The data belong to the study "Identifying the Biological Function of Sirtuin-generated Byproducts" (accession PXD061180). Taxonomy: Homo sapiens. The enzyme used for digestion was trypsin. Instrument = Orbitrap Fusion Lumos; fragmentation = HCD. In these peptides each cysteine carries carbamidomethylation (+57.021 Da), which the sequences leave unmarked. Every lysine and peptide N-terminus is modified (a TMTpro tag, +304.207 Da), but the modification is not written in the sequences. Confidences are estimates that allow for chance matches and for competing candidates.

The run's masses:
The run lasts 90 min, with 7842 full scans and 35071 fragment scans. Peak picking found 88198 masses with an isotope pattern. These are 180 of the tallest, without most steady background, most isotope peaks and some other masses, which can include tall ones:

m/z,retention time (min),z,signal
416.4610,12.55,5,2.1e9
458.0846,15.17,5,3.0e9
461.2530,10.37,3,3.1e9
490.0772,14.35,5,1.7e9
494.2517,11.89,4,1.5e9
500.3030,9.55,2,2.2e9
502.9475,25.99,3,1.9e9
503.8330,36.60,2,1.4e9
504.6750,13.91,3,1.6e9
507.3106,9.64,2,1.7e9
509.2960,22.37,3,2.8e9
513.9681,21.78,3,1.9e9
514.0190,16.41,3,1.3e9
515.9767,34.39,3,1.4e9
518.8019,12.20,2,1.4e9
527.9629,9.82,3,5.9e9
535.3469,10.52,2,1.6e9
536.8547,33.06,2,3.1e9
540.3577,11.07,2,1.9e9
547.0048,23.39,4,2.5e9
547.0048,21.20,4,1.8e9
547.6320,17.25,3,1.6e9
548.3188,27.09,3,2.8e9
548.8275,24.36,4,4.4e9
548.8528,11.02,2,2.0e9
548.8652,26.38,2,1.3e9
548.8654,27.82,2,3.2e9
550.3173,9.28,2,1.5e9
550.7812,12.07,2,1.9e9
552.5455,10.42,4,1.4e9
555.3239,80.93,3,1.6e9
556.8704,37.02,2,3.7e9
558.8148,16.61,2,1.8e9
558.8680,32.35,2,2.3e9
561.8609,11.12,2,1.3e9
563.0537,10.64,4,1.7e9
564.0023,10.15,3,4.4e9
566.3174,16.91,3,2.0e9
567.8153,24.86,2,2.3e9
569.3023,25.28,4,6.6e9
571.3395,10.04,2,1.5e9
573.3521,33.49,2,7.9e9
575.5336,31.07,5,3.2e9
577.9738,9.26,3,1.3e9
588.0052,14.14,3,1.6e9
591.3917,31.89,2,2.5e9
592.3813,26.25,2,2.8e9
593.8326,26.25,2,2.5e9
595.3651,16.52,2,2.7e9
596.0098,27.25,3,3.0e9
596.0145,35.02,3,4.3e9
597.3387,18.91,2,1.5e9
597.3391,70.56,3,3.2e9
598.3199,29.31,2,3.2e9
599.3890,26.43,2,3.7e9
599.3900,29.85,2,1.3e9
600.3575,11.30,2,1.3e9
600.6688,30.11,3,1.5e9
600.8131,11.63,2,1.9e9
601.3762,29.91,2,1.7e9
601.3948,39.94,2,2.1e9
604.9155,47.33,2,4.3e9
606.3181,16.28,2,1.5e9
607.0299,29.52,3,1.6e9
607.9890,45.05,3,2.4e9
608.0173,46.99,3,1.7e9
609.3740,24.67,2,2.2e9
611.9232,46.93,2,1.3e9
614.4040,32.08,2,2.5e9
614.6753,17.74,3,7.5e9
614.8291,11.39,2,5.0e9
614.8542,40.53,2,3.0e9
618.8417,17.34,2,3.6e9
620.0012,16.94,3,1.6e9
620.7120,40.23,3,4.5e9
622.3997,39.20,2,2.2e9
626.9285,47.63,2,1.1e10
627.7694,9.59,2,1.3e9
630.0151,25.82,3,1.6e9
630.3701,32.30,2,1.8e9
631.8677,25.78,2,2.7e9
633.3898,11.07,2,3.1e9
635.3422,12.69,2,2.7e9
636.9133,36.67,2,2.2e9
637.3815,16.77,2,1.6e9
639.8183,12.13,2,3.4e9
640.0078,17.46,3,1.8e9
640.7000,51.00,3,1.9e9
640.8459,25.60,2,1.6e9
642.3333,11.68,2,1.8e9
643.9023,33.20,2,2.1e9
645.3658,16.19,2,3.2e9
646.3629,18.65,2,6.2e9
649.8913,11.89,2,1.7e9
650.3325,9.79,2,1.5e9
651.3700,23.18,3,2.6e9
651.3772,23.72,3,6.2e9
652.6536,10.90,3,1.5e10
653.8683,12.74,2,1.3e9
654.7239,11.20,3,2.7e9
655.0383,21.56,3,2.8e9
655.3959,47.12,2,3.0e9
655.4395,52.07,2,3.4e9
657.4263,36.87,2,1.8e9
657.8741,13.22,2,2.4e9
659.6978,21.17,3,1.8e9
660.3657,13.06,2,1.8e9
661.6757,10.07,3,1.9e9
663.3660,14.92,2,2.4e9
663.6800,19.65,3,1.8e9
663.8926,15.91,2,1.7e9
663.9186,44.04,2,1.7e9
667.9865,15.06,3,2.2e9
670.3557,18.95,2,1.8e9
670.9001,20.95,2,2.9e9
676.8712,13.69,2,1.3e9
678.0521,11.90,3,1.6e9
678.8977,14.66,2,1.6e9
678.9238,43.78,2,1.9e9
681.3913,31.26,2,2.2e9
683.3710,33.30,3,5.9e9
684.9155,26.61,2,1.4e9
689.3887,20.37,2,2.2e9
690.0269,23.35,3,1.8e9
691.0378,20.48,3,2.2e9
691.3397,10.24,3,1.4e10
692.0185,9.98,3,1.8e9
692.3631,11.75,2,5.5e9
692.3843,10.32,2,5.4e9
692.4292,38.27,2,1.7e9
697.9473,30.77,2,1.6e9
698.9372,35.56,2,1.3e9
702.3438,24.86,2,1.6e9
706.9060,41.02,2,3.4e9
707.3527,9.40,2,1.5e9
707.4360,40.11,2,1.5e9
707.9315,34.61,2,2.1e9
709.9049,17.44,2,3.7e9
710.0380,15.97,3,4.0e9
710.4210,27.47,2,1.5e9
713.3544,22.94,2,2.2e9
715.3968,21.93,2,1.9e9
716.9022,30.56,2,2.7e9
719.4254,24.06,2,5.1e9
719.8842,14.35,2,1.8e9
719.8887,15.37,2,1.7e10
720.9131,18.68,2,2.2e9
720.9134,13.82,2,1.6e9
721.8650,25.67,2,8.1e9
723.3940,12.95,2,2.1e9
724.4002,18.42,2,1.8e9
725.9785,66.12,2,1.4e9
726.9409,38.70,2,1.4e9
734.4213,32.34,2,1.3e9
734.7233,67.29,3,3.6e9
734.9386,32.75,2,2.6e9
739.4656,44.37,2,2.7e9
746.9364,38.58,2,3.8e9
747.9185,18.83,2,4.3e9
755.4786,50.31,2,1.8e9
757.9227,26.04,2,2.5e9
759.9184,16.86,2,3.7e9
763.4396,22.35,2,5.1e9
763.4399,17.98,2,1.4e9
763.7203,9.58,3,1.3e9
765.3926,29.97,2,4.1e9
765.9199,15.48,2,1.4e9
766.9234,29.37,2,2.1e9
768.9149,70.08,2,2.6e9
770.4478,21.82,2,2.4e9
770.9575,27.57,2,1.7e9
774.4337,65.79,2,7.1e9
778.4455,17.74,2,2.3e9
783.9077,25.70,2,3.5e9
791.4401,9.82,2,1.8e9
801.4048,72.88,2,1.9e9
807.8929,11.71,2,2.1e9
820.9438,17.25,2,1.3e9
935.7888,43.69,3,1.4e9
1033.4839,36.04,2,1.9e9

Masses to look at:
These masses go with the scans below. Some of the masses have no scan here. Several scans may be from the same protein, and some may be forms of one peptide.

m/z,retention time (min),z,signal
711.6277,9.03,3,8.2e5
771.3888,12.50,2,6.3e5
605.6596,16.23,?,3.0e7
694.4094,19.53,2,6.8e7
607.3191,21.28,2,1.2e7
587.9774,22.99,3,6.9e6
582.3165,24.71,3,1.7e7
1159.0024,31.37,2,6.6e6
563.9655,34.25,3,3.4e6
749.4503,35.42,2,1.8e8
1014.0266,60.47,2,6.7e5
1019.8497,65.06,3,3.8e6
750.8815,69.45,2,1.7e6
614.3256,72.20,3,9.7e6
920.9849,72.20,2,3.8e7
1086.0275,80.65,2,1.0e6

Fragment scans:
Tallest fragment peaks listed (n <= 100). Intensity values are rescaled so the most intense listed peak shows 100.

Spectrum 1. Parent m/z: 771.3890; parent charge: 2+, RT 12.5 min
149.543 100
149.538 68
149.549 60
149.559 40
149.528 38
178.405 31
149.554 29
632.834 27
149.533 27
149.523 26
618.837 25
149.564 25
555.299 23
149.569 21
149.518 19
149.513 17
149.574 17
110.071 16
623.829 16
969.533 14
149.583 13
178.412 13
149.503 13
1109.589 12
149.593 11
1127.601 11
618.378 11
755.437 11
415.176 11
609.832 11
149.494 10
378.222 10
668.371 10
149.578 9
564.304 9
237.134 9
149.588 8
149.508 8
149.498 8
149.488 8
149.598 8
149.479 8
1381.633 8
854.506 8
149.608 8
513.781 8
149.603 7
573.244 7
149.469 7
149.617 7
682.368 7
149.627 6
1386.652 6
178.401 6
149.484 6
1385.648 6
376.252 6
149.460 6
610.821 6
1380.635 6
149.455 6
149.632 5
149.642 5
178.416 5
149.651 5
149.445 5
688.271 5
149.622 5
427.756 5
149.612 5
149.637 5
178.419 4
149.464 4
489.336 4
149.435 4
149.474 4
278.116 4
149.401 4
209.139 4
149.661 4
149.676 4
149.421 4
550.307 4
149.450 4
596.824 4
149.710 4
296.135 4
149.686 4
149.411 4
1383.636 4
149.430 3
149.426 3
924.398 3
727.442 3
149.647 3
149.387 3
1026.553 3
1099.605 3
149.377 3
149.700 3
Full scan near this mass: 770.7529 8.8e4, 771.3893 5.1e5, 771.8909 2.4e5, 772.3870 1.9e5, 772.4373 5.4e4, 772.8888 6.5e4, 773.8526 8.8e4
ID: ALEHVDGTHVC, confident
Fragment assignments:
110.07,immonium H
278.12,y2
376.25,b1
415.18,y3
427.76,b5^2
489.34,b2
513.78,b7^2
555.30,b8-H2O^2
564.30,b8^2
573.24,y5
618.38,b3
623.83,b9-H2O^2
632.83,b9^2
682.37,b10^2
688.27,y6
727.44,a4
755.44,b4
854.51,b5
924.40,y8
969.53,b6
1026.55,b7
1099.61,a8
1109.59,b8-H2O
1127.60,b8

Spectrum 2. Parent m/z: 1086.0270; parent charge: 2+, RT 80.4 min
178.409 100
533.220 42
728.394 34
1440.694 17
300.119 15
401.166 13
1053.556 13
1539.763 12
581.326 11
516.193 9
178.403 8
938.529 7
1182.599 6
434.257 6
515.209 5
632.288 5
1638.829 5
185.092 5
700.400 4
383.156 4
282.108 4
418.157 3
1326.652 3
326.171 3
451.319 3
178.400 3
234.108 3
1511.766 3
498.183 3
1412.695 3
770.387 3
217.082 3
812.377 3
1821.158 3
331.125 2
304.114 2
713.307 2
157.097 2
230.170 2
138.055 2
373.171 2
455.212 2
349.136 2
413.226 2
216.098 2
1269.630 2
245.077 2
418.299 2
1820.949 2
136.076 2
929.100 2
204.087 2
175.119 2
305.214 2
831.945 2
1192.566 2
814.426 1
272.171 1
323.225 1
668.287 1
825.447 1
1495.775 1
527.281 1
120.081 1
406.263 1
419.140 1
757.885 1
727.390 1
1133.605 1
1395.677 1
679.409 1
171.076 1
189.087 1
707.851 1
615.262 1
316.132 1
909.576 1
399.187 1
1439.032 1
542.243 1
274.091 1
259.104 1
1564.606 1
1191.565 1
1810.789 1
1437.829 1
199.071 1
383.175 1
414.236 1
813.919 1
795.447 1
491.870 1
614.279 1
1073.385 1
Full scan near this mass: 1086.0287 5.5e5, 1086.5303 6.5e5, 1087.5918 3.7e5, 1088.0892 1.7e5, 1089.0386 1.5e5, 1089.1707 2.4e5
ID: EFFPLDESGNVVPSDTN, confident
Fragment assignments:
120.08,immonium F
157.10,internal-PS-CO
185.09,internal-PS
216.10,y2-H2O
217.08,y2-NH3
234.11,y2
245.08,internal-DE
259.10,internal-SGN
282.11,internal-PSD-H2O
300.12,internal-PSD
304.11,internal-SDT
305.21,intact tag
326.17,internal-PLD
331.13,y3-H2O
349.14,y3
399.19,internal-VPSD
401.17,internal-PSDT
406.26,a1
418.16,y4-H2O
419.14,y4-NH3
434.26,b1
455.21,internal-PLDE
515.21,y5-H2O
516.19,y5-NH3
533.22,y5
542.24,internal-PLDES
581.33,b2
614.28,y6-H2O
615.26,y6-NH3
632.29,y6
700.40,a3
728.39,b3
825.45,b4
938.53,b5
1053.56,b6
1182.60,b7
1269.63,b8
1326.65,b9
1412.70,a10
1440.69,b10
1511.77,a11
1539.76,b11
1638.83,b12

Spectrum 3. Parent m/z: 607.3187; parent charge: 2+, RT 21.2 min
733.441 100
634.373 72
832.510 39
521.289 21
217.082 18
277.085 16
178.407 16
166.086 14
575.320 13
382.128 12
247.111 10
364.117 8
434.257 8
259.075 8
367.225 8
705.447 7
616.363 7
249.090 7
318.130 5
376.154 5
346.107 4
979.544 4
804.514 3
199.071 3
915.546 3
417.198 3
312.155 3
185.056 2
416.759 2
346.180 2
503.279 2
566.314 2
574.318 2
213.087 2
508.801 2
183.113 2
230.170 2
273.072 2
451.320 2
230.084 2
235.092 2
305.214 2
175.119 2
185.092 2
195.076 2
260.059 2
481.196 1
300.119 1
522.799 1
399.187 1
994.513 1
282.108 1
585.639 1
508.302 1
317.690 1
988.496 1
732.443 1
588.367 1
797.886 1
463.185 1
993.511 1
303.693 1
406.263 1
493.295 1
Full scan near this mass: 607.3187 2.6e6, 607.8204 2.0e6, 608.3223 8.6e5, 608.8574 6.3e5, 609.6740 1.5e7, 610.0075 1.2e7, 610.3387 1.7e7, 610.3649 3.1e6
ID: ESIVVM(ox)ES, confident
Fragment assignments:
217.08,y2-H2O
235.09,y2
247.11,internal-VM(ox)
249.09,internal-M(ox)E-CO
259.08,internal-M(ox)E-H2O
277.09,internal-M(ox)E
305.21,intact tag
318.13,y3-CH4SO
346.18,internal-VVM(ox)
364.12,y3-H2O
376.15,internal-VM(ox)E
382.13,y3
406.26,a1
417.20,y4-CH4SO
434.26,b1
463.19,y4-H2O
481.20,y4
493.30,a2
503.28,b2-H2O
521.29,b2
575.32,prec-CH4SO^2
616.36,b3-H2O
634.37,b3
705.45,a4
733.44,b4
804.51,a5
832.51,b5
915.55,b6-CH4SO
979.54,b6

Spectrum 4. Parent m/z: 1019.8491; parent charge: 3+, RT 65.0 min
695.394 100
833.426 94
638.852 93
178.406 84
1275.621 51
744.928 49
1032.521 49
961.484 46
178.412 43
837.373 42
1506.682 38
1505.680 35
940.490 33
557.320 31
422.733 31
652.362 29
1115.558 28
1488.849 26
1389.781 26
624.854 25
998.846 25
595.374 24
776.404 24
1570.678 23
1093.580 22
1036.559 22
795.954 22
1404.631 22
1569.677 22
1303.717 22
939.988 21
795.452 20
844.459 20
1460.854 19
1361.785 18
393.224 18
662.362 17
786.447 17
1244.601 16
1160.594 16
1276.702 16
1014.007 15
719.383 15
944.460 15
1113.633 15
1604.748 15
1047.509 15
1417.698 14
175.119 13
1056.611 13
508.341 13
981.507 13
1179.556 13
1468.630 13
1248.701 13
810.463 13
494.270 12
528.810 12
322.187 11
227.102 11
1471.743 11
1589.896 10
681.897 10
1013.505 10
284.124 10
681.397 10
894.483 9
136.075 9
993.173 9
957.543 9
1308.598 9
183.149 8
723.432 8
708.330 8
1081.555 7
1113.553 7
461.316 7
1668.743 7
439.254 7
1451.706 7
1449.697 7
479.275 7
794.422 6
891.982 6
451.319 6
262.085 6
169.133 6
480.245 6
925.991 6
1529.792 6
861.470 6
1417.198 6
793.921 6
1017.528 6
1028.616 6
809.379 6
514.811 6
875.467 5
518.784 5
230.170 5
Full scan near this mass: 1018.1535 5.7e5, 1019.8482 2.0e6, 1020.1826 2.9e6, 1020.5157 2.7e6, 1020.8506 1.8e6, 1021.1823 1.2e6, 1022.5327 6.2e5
ID: RPNGDIVGYLVTCEM(ox)AQGGGPATAFR, confident
Fragment assignments:
136.08,immonium Y
175.12,y1
262.09,internal-TC
322.19,y2
393.22,y3
422.73,b5^2
461.32,b1
479.28,b6^2
494.27,y4
528.81,b7^2
557.32,b8^2
638.85,b9^2
662.36,y6
695.39,b10^2
719.38,y7
744.93,b11^2
776.40,y8
786.45,b12-H2O^2
795.45,b12^2
795.95,b12^2+i
833.43,y9
844.46,b5
875.47,b13^2
939.99,b14^2
940.49,b14^2+i
944.46,y10-NH3
957.54,b6
961.48,y10
1013.51,b15^2
1014.01,b15^2+i
1028.62,a7
1032.52,y11
1056.61,b7
1113.63,b8
1115.56,y12-CH4SO
1179.56,y12
1244.60,y13-CH4SO
1248.70,a9
1276.70,b9
1308.60,y13
1361.79,a10
1389.78,b10
1404.63,y14-CH4SO
1460.85,a11
1468.63,y14
1488.85,b11
1505.68,y15-CH4SO
1506.68,y15-CH4SO+i
1569.68,y15
1570.68,y15+i
1589.90,b12
1604.75,y16-CH4SO
1668.74,y16

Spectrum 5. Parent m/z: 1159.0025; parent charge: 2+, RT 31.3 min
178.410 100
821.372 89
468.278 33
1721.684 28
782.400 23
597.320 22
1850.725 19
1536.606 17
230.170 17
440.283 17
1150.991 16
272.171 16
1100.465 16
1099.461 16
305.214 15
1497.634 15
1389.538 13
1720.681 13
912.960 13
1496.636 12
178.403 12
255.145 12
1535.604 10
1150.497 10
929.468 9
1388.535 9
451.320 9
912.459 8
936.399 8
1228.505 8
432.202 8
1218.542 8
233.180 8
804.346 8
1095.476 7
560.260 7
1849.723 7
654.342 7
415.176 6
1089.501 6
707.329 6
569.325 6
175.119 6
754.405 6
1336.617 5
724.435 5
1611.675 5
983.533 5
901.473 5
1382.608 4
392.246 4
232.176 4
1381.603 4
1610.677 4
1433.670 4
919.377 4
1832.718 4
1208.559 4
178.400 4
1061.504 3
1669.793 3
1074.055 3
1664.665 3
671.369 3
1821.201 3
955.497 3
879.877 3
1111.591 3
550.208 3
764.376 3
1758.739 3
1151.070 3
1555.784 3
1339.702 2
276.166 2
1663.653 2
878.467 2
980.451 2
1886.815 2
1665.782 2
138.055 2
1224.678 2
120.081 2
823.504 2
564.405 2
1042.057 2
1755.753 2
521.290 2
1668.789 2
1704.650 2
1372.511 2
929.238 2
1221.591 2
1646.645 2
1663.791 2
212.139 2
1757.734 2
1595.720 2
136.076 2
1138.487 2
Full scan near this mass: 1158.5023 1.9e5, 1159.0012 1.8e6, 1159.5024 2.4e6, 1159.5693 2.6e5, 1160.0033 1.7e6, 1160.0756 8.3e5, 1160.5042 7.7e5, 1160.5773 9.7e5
ID: YEGQFCEYDNFQCPR, confident
Fragment assignments:
120.08,immonium F
136.08,immonium Y
175.12,y1
255.15,y2-NH3
272.17,y2
305.21,intact tag
415.18,y3-NH3
432.20,y3
440.28,a1
468.28,b1
550.21,internal-NFQC
560.26,y4
569.33,a2
597.32,b2
654.34,b3
707.33,y5
754.41,a4
782.40,b4
804.35,y6-NH3
821.37,y6
901.47,a5
919.38,y7-NH3
929.47,b5
936.40,y7
1061.50,a6
1089.50,b6
1099.46,y8
1100.47,y8+i
1150.50,prec-NH3^2
1150.99,prec-NH3^2+i
1218.54,b7
1228.51,y9
1381.60,b8
1382.61,b8+i
1388.54,y10
1389.54,y10+i
1496.64,b9
1497.63,b9+i
1535.60,y11
1536.61,y11+i
1610.68,b10
1611.68,b10+i
1646.65,y12-NH3
1663.65,y12
1664.67,y12+i
1720.68,y13
1757.73,b11
1758.74,b11+i
1849.72,y14

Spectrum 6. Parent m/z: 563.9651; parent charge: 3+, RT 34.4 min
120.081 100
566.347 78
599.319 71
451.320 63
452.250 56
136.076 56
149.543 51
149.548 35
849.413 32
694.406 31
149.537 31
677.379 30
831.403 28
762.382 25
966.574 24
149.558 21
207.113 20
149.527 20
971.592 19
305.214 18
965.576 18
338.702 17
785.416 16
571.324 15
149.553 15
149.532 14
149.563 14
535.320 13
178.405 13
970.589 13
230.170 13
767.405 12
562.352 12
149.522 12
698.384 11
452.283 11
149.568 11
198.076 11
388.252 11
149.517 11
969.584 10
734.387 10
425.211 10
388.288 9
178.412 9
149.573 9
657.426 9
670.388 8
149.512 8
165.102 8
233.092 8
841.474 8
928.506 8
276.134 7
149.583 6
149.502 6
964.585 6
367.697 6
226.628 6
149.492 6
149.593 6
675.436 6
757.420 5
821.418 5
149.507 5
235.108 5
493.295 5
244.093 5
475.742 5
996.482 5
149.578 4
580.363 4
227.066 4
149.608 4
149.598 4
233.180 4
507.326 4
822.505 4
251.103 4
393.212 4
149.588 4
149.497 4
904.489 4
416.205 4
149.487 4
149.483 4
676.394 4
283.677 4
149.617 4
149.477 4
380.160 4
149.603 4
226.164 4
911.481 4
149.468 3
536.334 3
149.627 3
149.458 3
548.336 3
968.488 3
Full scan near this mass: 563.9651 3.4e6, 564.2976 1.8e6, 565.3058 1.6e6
ID: M(ox)FYSFQDK, confident
Fragment assignments:
120.08,immonium F
136.08,immonium Y
207.11,internal-SF-CO
226.16,y1^2
233.09,internal-YS-H2O
235.11,internal-SF
244.09,internal-QD
251.10,internal-YS
276.13,internal-FQ
283.68,y2^2
305.21,intact tag
338.70,y3-H2O^2
451.32,y1
452.25,b1
535.32,b2-CH4SO
548.34,y2-H2O
566.35,y2
571.32,a2
599.32,b2
676.39,y3-H2O
677.38,y3-NH3
694.41,y3
698.38,b3-CH4SO
734.39,a3
762.38,b3
785.42,b4-CH4SO
821.42,a4
831.40,b4-H2O
841.47,y4
849.41,b4
911.48,y5-NH3
928.51,y5
968.49,a5
996.48,b5

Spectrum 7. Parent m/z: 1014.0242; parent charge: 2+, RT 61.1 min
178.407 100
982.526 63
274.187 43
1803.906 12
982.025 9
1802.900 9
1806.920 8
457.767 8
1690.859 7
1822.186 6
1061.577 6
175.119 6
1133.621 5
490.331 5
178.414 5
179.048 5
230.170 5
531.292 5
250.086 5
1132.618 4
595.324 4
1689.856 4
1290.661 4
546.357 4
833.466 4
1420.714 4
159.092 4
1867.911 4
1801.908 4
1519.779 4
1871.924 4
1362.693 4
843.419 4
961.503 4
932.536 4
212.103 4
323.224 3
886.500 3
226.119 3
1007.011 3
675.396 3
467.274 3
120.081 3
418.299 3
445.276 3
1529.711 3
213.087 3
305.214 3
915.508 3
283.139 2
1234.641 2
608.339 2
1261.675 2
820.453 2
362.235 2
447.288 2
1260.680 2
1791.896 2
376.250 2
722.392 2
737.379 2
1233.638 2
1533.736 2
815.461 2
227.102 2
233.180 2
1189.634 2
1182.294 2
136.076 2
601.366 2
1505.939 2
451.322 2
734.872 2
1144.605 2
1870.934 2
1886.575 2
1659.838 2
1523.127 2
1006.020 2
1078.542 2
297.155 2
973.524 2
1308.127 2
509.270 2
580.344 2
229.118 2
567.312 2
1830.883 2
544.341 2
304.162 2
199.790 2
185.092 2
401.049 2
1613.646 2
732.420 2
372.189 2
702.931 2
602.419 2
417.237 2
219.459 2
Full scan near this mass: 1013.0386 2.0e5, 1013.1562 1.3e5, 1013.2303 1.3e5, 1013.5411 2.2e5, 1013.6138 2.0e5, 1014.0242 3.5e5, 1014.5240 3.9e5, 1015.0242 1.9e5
ID: GM(ox)VEFQEGVELVDVR, fairly confident
Fragment assignments:
120.08,immonium F
175.12,y1
274.19,y2
305.21,intact tag
362.24,b1
372.19,y3-NH3
509.27,b2
544.34,b3-CH4SO
580.34,a3
601.37,y5
608.34,b3
737.38,b4
820.45,b5-CH4SO
886.50,y8
982.03,prec-CH4SO^2
1233.64,b9-CH4SO
1234.64,b9-CH4SO+i
1290.66,y11
1362.69,b10-CH4SO
1689.86,b13-CH4SO
1690.86,b13-CH4SO+i

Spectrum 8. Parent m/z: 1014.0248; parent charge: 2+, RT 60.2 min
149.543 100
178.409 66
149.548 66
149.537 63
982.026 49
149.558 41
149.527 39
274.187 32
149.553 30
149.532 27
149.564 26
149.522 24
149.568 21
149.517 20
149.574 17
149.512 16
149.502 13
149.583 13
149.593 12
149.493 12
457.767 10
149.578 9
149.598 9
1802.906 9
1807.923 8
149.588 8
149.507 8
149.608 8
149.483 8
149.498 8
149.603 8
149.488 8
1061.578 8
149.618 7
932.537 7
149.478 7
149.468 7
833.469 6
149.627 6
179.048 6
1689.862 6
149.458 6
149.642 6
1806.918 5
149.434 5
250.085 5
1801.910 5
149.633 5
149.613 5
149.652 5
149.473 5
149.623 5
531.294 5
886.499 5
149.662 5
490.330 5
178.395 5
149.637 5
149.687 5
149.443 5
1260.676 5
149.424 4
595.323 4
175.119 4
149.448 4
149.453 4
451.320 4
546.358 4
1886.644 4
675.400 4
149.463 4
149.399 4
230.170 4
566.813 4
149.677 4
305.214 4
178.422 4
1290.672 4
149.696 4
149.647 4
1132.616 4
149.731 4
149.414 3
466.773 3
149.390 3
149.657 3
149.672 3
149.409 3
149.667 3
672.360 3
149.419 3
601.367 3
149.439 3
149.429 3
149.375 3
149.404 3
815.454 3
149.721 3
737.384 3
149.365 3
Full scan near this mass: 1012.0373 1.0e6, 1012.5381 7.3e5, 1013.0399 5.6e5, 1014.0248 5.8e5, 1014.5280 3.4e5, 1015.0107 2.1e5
Same precursor as scan 7. Shared peaks include scan 7's b4, y1, y2, y5, y8 and y11.
ID: GM(ox)VEFQEGVELVDVR, fairly confident
Fragment assignments:
175.12,y1
274.19,y2
305.21,intact tag
601.37,y5
737.38,b4
886.50,y8
982.03,prec-CH4SO^2
1290.67,y11
1689.86,b13-CH4SO

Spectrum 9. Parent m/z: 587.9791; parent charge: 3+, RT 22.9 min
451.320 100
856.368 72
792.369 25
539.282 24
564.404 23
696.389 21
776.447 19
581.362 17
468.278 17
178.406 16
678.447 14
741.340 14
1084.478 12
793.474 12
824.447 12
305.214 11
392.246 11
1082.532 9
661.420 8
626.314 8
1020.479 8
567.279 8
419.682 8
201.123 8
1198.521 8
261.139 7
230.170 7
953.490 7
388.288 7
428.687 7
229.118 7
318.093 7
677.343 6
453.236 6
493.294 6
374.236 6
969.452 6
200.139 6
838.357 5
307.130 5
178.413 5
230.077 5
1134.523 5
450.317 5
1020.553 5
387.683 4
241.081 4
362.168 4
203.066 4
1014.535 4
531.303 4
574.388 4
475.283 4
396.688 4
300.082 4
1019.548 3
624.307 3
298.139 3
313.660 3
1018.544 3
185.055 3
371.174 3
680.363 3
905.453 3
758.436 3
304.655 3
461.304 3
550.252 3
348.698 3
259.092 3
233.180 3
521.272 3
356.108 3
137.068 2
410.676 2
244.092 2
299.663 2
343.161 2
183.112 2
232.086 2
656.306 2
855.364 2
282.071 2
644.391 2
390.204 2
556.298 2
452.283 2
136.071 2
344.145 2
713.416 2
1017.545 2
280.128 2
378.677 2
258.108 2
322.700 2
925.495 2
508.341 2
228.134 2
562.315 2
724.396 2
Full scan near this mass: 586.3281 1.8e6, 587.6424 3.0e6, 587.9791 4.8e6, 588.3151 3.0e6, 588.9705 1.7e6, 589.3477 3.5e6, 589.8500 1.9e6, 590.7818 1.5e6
ID: SM(ox)SDDLDNLK, confident
Fragment assignments:
185.06,internal-SD-H2O
200.14,internal-NL-CO
201.12,internal-DL-CO
203.07,internal-SD
228.13,internal-NL
229.12,internal-DL
230.08,internal-DN
300.08,internal-SDD-H2O
305.21,intact tag
318.09,internal-SDD
343.16,internal-LDN
344.15,internal-DDL
392.25,b1
451.32,y1
475.28,b2-CH4SO
521.27,b2-H2O
539.28,b2
562.32,b3-CH4SO
564.40,y2
626.31,b3
661.42,y3-NH3
677.34,b4-CH4SO
678.45,y3
741.34,b4
776.45,y4-NH3
792.37,b5-CH4SO
793.47,y4
838.36,b5-H2O
856.37,b5
905.45,b6-CH4SO
969.45,b6
1020.48,b7-CH4SO
1084.48,b7
1134.52,b8-CH4SO
1198.52,b8

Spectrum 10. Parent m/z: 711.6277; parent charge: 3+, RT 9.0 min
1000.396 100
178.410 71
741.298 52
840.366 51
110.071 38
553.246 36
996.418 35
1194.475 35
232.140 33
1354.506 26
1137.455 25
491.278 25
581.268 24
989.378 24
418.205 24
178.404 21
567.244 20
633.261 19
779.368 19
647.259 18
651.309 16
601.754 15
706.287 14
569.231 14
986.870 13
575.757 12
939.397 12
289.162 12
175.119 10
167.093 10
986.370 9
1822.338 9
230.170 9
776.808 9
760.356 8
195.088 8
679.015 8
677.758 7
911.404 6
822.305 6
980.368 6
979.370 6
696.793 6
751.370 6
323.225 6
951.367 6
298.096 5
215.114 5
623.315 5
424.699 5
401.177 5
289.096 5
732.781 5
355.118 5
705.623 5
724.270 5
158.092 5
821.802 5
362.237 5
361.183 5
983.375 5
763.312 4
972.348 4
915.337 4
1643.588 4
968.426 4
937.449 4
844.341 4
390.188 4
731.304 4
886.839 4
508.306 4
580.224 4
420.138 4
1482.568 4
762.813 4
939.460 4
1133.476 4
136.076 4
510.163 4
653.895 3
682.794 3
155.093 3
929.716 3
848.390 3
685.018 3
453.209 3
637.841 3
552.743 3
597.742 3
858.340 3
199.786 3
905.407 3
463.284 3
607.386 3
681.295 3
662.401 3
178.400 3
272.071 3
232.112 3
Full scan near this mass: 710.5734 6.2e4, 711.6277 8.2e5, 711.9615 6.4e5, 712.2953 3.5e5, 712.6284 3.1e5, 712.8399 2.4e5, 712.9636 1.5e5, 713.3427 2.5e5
ID: GECQCGHCVCYGEGR, confident
Fragment assignments:
110.07,immonium H
136.08,immonium Y
158.09,y1-NH3
167.09,internal-GH-CO
175.12,y1
195.09,internal-GH
215.11,y2-NH3
232.14,y2
289.10,internal-CQ
298.10,internal-HC
355.12,internal-CGH
361.18,y3
362.24,b1
401.18,y4-NH3
418.21,y4
420.14,internal-CVC
463.28,a2
491.28,b2
510.16,internal-CYGE
567.24,b7^2
569.23,y9^2
581.27,y5
597.74,y10^2
623.32,a3
647.26,b8^2
651.31,b3
677.76,y11^2
696.79,b9^2
705.62,prec-H2O^3
724.27,y6-NH3
732.78,y12-H2O^2
741.30,y6
751.37,a4
776.81,b10^2
779.37,b4
821.80,y13^2
822.31,y13^2+i
840.37,y7
858.34,b11^2
911.40,a5
939.40,b5
951.37,b13^2
968.43,a6
983.38,y8-NH3
996.42,b6
1000.40,y8
1133.48,b7
1137.46,y9
1194.48,y10
1354.51,y11
1482.57,y12

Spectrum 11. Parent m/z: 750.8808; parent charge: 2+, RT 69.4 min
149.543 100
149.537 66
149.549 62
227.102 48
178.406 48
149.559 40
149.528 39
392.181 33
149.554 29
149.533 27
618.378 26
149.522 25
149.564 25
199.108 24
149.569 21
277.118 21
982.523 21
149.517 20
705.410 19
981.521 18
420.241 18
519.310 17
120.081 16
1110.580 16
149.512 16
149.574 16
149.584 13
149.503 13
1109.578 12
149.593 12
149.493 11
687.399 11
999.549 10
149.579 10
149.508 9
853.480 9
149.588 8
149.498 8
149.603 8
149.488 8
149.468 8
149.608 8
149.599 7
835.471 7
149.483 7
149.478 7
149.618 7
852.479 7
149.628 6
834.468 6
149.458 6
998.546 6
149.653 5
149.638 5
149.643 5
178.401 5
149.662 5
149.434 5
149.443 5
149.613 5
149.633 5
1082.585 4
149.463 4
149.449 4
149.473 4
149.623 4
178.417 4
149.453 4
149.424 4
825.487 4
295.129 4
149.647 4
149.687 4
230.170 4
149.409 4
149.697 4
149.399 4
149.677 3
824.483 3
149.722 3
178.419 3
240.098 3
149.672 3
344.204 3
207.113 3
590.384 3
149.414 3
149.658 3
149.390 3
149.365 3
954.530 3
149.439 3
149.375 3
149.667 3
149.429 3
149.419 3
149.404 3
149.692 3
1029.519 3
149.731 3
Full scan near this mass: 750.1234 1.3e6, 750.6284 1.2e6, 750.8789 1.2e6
ID: DVVSFEQPEF, confident
Fragment assignments:
120.08,immonium F
277.12,y2-H2O
295.13,y2
392.18,y3
420.24,b1
519.31,b2
590.38,a3
618.38,b3
687.40,b4-H2O
705.41,b4
824.48,a5
834.47,b5-H2O
852.48,b5
981.52,b6
982.52,b6+i
1109.58,b7
1110.58,b7+i

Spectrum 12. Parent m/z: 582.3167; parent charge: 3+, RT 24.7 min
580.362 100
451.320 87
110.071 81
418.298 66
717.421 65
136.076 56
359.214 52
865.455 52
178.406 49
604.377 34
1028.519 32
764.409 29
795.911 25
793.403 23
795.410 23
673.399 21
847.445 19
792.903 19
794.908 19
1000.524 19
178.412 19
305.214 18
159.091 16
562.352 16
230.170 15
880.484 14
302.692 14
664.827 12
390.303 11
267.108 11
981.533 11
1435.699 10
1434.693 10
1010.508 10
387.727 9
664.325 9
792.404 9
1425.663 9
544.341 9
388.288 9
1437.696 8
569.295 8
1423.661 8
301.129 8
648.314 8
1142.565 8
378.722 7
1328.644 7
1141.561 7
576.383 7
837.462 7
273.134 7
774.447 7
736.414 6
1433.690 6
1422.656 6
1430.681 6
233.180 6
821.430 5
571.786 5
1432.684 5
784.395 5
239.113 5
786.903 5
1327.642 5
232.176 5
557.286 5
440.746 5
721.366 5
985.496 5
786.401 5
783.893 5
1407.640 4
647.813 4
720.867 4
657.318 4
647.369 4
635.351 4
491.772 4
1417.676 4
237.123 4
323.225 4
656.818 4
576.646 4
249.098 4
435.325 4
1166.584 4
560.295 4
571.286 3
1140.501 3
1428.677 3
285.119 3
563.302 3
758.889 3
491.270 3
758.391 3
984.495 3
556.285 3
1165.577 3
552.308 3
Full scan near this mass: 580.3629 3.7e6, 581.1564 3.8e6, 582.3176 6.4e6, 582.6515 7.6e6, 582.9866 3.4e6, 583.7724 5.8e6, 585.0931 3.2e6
ID: LWCTYHEK, confident
Fragment assignments:
110.07,immonium H
136.08,immonium Y
159.09,immonium W
239.11,internal-HE-CO
249.10,internal-HE-H2O
267.11,internal-HE
273.13,internal-YH-CO
301.13,internal-YH
305.21,intact tag
359.21,y3^2
390.30,a1
418.30,b1
440.75,y4^2
451.32,y1
491.27,y5^2
491.77,y5^2+i
562.35,y2-H2O
571.29,y6^2
576.38,a2
576.65,prec-NH3^3
580.36,y2
604.38,b2
647.81,b7^2
664.33,y7^2
664.83,y7^2+i
717.42,y3
736.41,a3
764.41,b3
837.46,a4
847.45,b4-H2O
865.46,b4
880.48,y4
981.53,y5
1000.52,a5
1010.51,b5-H2O
1028.52,b5
1141.56,y6
1142.57,y6+i
1165.58,b6
1166.58,b6+i
1327.64,y7
1328.64,y7+i

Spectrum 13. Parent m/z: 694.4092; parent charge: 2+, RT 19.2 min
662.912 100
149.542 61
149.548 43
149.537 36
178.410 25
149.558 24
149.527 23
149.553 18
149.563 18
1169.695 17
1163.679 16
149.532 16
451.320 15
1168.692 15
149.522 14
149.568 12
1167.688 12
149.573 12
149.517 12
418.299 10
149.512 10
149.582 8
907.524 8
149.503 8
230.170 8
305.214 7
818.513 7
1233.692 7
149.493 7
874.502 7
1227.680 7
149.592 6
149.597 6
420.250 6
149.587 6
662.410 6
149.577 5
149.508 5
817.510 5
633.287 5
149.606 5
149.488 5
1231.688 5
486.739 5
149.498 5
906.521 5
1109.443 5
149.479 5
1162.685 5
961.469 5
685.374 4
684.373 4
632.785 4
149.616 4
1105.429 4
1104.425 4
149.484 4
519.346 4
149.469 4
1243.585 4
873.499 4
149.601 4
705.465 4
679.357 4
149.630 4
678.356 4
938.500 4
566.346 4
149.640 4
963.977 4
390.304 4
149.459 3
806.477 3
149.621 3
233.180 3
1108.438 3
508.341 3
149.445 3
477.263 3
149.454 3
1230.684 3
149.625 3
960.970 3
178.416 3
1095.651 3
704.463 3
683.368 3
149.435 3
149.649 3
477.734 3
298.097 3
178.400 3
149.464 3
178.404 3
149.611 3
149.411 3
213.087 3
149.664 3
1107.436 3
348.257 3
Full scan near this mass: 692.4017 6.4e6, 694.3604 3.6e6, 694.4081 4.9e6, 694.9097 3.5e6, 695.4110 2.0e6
ID: unidentified

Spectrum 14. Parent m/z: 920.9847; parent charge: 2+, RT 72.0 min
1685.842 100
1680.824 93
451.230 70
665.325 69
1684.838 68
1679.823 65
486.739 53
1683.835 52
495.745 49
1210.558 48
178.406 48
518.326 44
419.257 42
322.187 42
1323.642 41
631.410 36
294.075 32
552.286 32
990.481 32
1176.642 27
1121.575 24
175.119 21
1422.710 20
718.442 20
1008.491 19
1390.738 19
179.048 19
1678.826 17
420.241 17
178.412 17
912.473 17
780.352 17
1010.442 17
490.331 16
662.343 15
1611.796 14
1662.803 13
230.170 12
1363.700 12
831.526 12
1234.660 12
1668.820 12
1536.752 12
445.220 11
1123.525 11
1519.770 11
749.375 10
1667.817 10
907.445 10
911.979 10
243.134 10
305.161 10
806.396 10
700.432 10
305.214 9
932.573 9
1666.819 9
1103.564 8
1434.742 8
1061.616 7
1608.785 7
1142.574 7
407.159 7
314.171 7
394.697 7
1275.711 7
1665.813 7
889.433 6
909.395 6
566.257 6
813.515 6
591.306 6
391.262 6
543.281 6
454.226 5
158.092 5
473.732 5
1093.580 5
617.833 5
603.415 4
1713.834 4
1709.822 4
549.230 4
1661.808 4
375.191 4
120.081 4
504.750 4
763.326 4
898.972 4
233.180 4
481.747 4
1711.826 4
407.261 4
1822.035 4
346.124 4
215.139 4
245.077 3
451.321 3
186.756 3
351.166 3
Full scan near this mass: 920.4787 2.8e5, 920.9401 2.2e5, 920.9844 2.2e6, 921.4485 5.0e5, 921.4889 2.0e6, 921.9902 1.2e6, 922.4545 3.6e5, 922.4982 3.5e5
ID: NVISLTEDVDEFR, confident
Fragment assignments:
120.08,immonium F
158.09,y1-NH3
175.12,y1
305.16,y2-NH3
305.21,intact tag
322.19,y2
346.12,internal-TED
391.26,a1
419.26,b1
451.23,y3
490.33,a2
518.33,b2
549.23,y4-NH3
566.26,y4
603.42,a3
631.41,b3
665.33,y5
700.43,b4-H2O
718.44,b4
763.33,y6-NH3
780.35,y6
813.52,b5-H2O
831.53,b5
909.40,y7
911.98,prec-H2O^2
912.47,prec-NH3^2
932.57,b6
1010.44,y8
1061.62,b7
1123.53,y9
1176.64,b8
1210.56,y10
1275.71,b9
1323.64,y11
1390.74,b10
1422.71,y12
1519.77,b11

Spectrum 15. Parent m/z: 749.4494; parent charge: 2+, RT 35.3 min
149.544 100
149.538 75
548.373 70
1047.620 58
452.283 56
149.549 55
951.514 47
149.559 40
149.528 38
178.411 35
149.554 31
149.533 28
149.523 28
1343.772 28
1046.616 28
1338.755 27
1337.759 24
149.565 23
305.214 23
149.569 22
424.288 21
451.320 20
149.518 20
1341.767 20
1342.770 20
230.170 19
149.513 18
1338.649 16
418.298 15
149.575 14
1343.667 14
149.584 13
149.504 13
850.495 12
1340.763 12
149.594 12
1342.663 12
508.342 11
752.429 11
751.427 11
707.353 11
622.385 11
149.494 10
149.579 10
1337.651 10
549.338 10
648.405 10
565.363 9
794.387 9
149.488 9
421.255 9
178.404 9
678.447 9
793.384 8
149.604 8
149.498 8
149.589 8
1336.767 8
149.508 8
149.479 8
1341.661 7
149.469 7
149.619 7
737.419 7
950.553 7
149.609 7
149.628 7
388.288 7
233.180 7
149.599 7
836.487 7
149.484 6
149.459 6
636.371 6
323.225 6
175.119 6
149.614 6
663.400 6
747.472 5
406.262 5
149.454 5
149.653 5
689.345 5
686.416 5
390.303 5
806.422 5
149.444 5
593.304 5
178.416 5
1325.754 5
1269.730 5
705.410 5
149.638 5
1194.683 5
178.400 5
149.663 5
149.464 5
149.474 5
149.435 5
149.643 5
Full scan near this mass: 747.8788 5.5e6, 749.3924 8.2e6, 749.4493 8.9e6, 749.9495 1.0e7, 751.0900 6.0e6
ID: FPVVENGK, fairly confident
Fragment assignments:
305.21,intact tag
424.29,a1
451.32,y1
452.28,b1
508.34,y2
549.34,b2
622.39,y3
648.41,b3
747.47,b4
751.43,y4
850.50,y5
1046.62,y7
Apparently also in the isolation window: LMSTVDPK (2+), giving y2 548.37, b3 636.37, y3 663.40, b4 737.42, b5 836.49, y6 950.55, b6 951.51

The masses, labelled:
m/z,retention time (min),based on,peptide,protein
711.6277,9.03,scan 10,GECQCGHCVCYGEGR,ITGB4
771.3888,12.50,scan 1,ALEHVDGTHVC,ITGB4
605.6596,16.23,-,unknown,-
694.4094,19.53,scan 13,unknown,-
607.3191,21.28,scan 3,ESIVVM(ox)ES,ITGB4
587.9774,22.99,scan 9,SM(ox)SDDLDNLK,ITGB4
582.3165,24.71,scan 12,LWCTYHEK,AKR1B1
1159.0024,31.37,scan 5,YEGQFCEYDNFQCPR,ITGB4
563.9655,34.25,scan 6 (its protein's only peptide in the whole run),M(ox)FYSFQDK,STK38 (or a close relative) (rests on one peptide)
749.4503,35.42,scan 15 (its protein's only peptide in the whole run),FPVVENGK,CD46 (rests on one peptide)
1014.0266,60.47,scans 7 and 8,GM(ox)VEFQEGVELVDVR,ITGB4
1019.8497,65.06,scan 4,RPNGDIVGYLVTCEM(ox)AQGGGPATAFR,ITGB4
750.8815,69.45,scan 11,DVVSFEQPEF,ITGB4
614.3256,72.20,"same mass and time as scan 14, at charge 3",NVISLTEDVDEFR,ITGB4
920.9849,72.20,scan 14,NVISLTEDVDEFR,ITGB4
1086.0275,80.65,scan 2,EFFPLDESGNVVPSDTN,AKR1B1

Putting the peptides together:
- Scans 1, 3, 4, 5, 7, 8, 9, 10, 11 and 14: 9 peptides of Integrin beta-4 (ITGB4, P16144). These scans cover residues 75-82, 141-150, 205-217, 414-424, 516-545, 931-945, 990-999 and 1666-1691 of its 1822 residues.
- Scans 2 and 12: 2 peptides of Aldo-keto reductase family 1 member B1 (AKR1B1, P15121). These scans cover residues 79-86 and 121-137 of its 316 residues.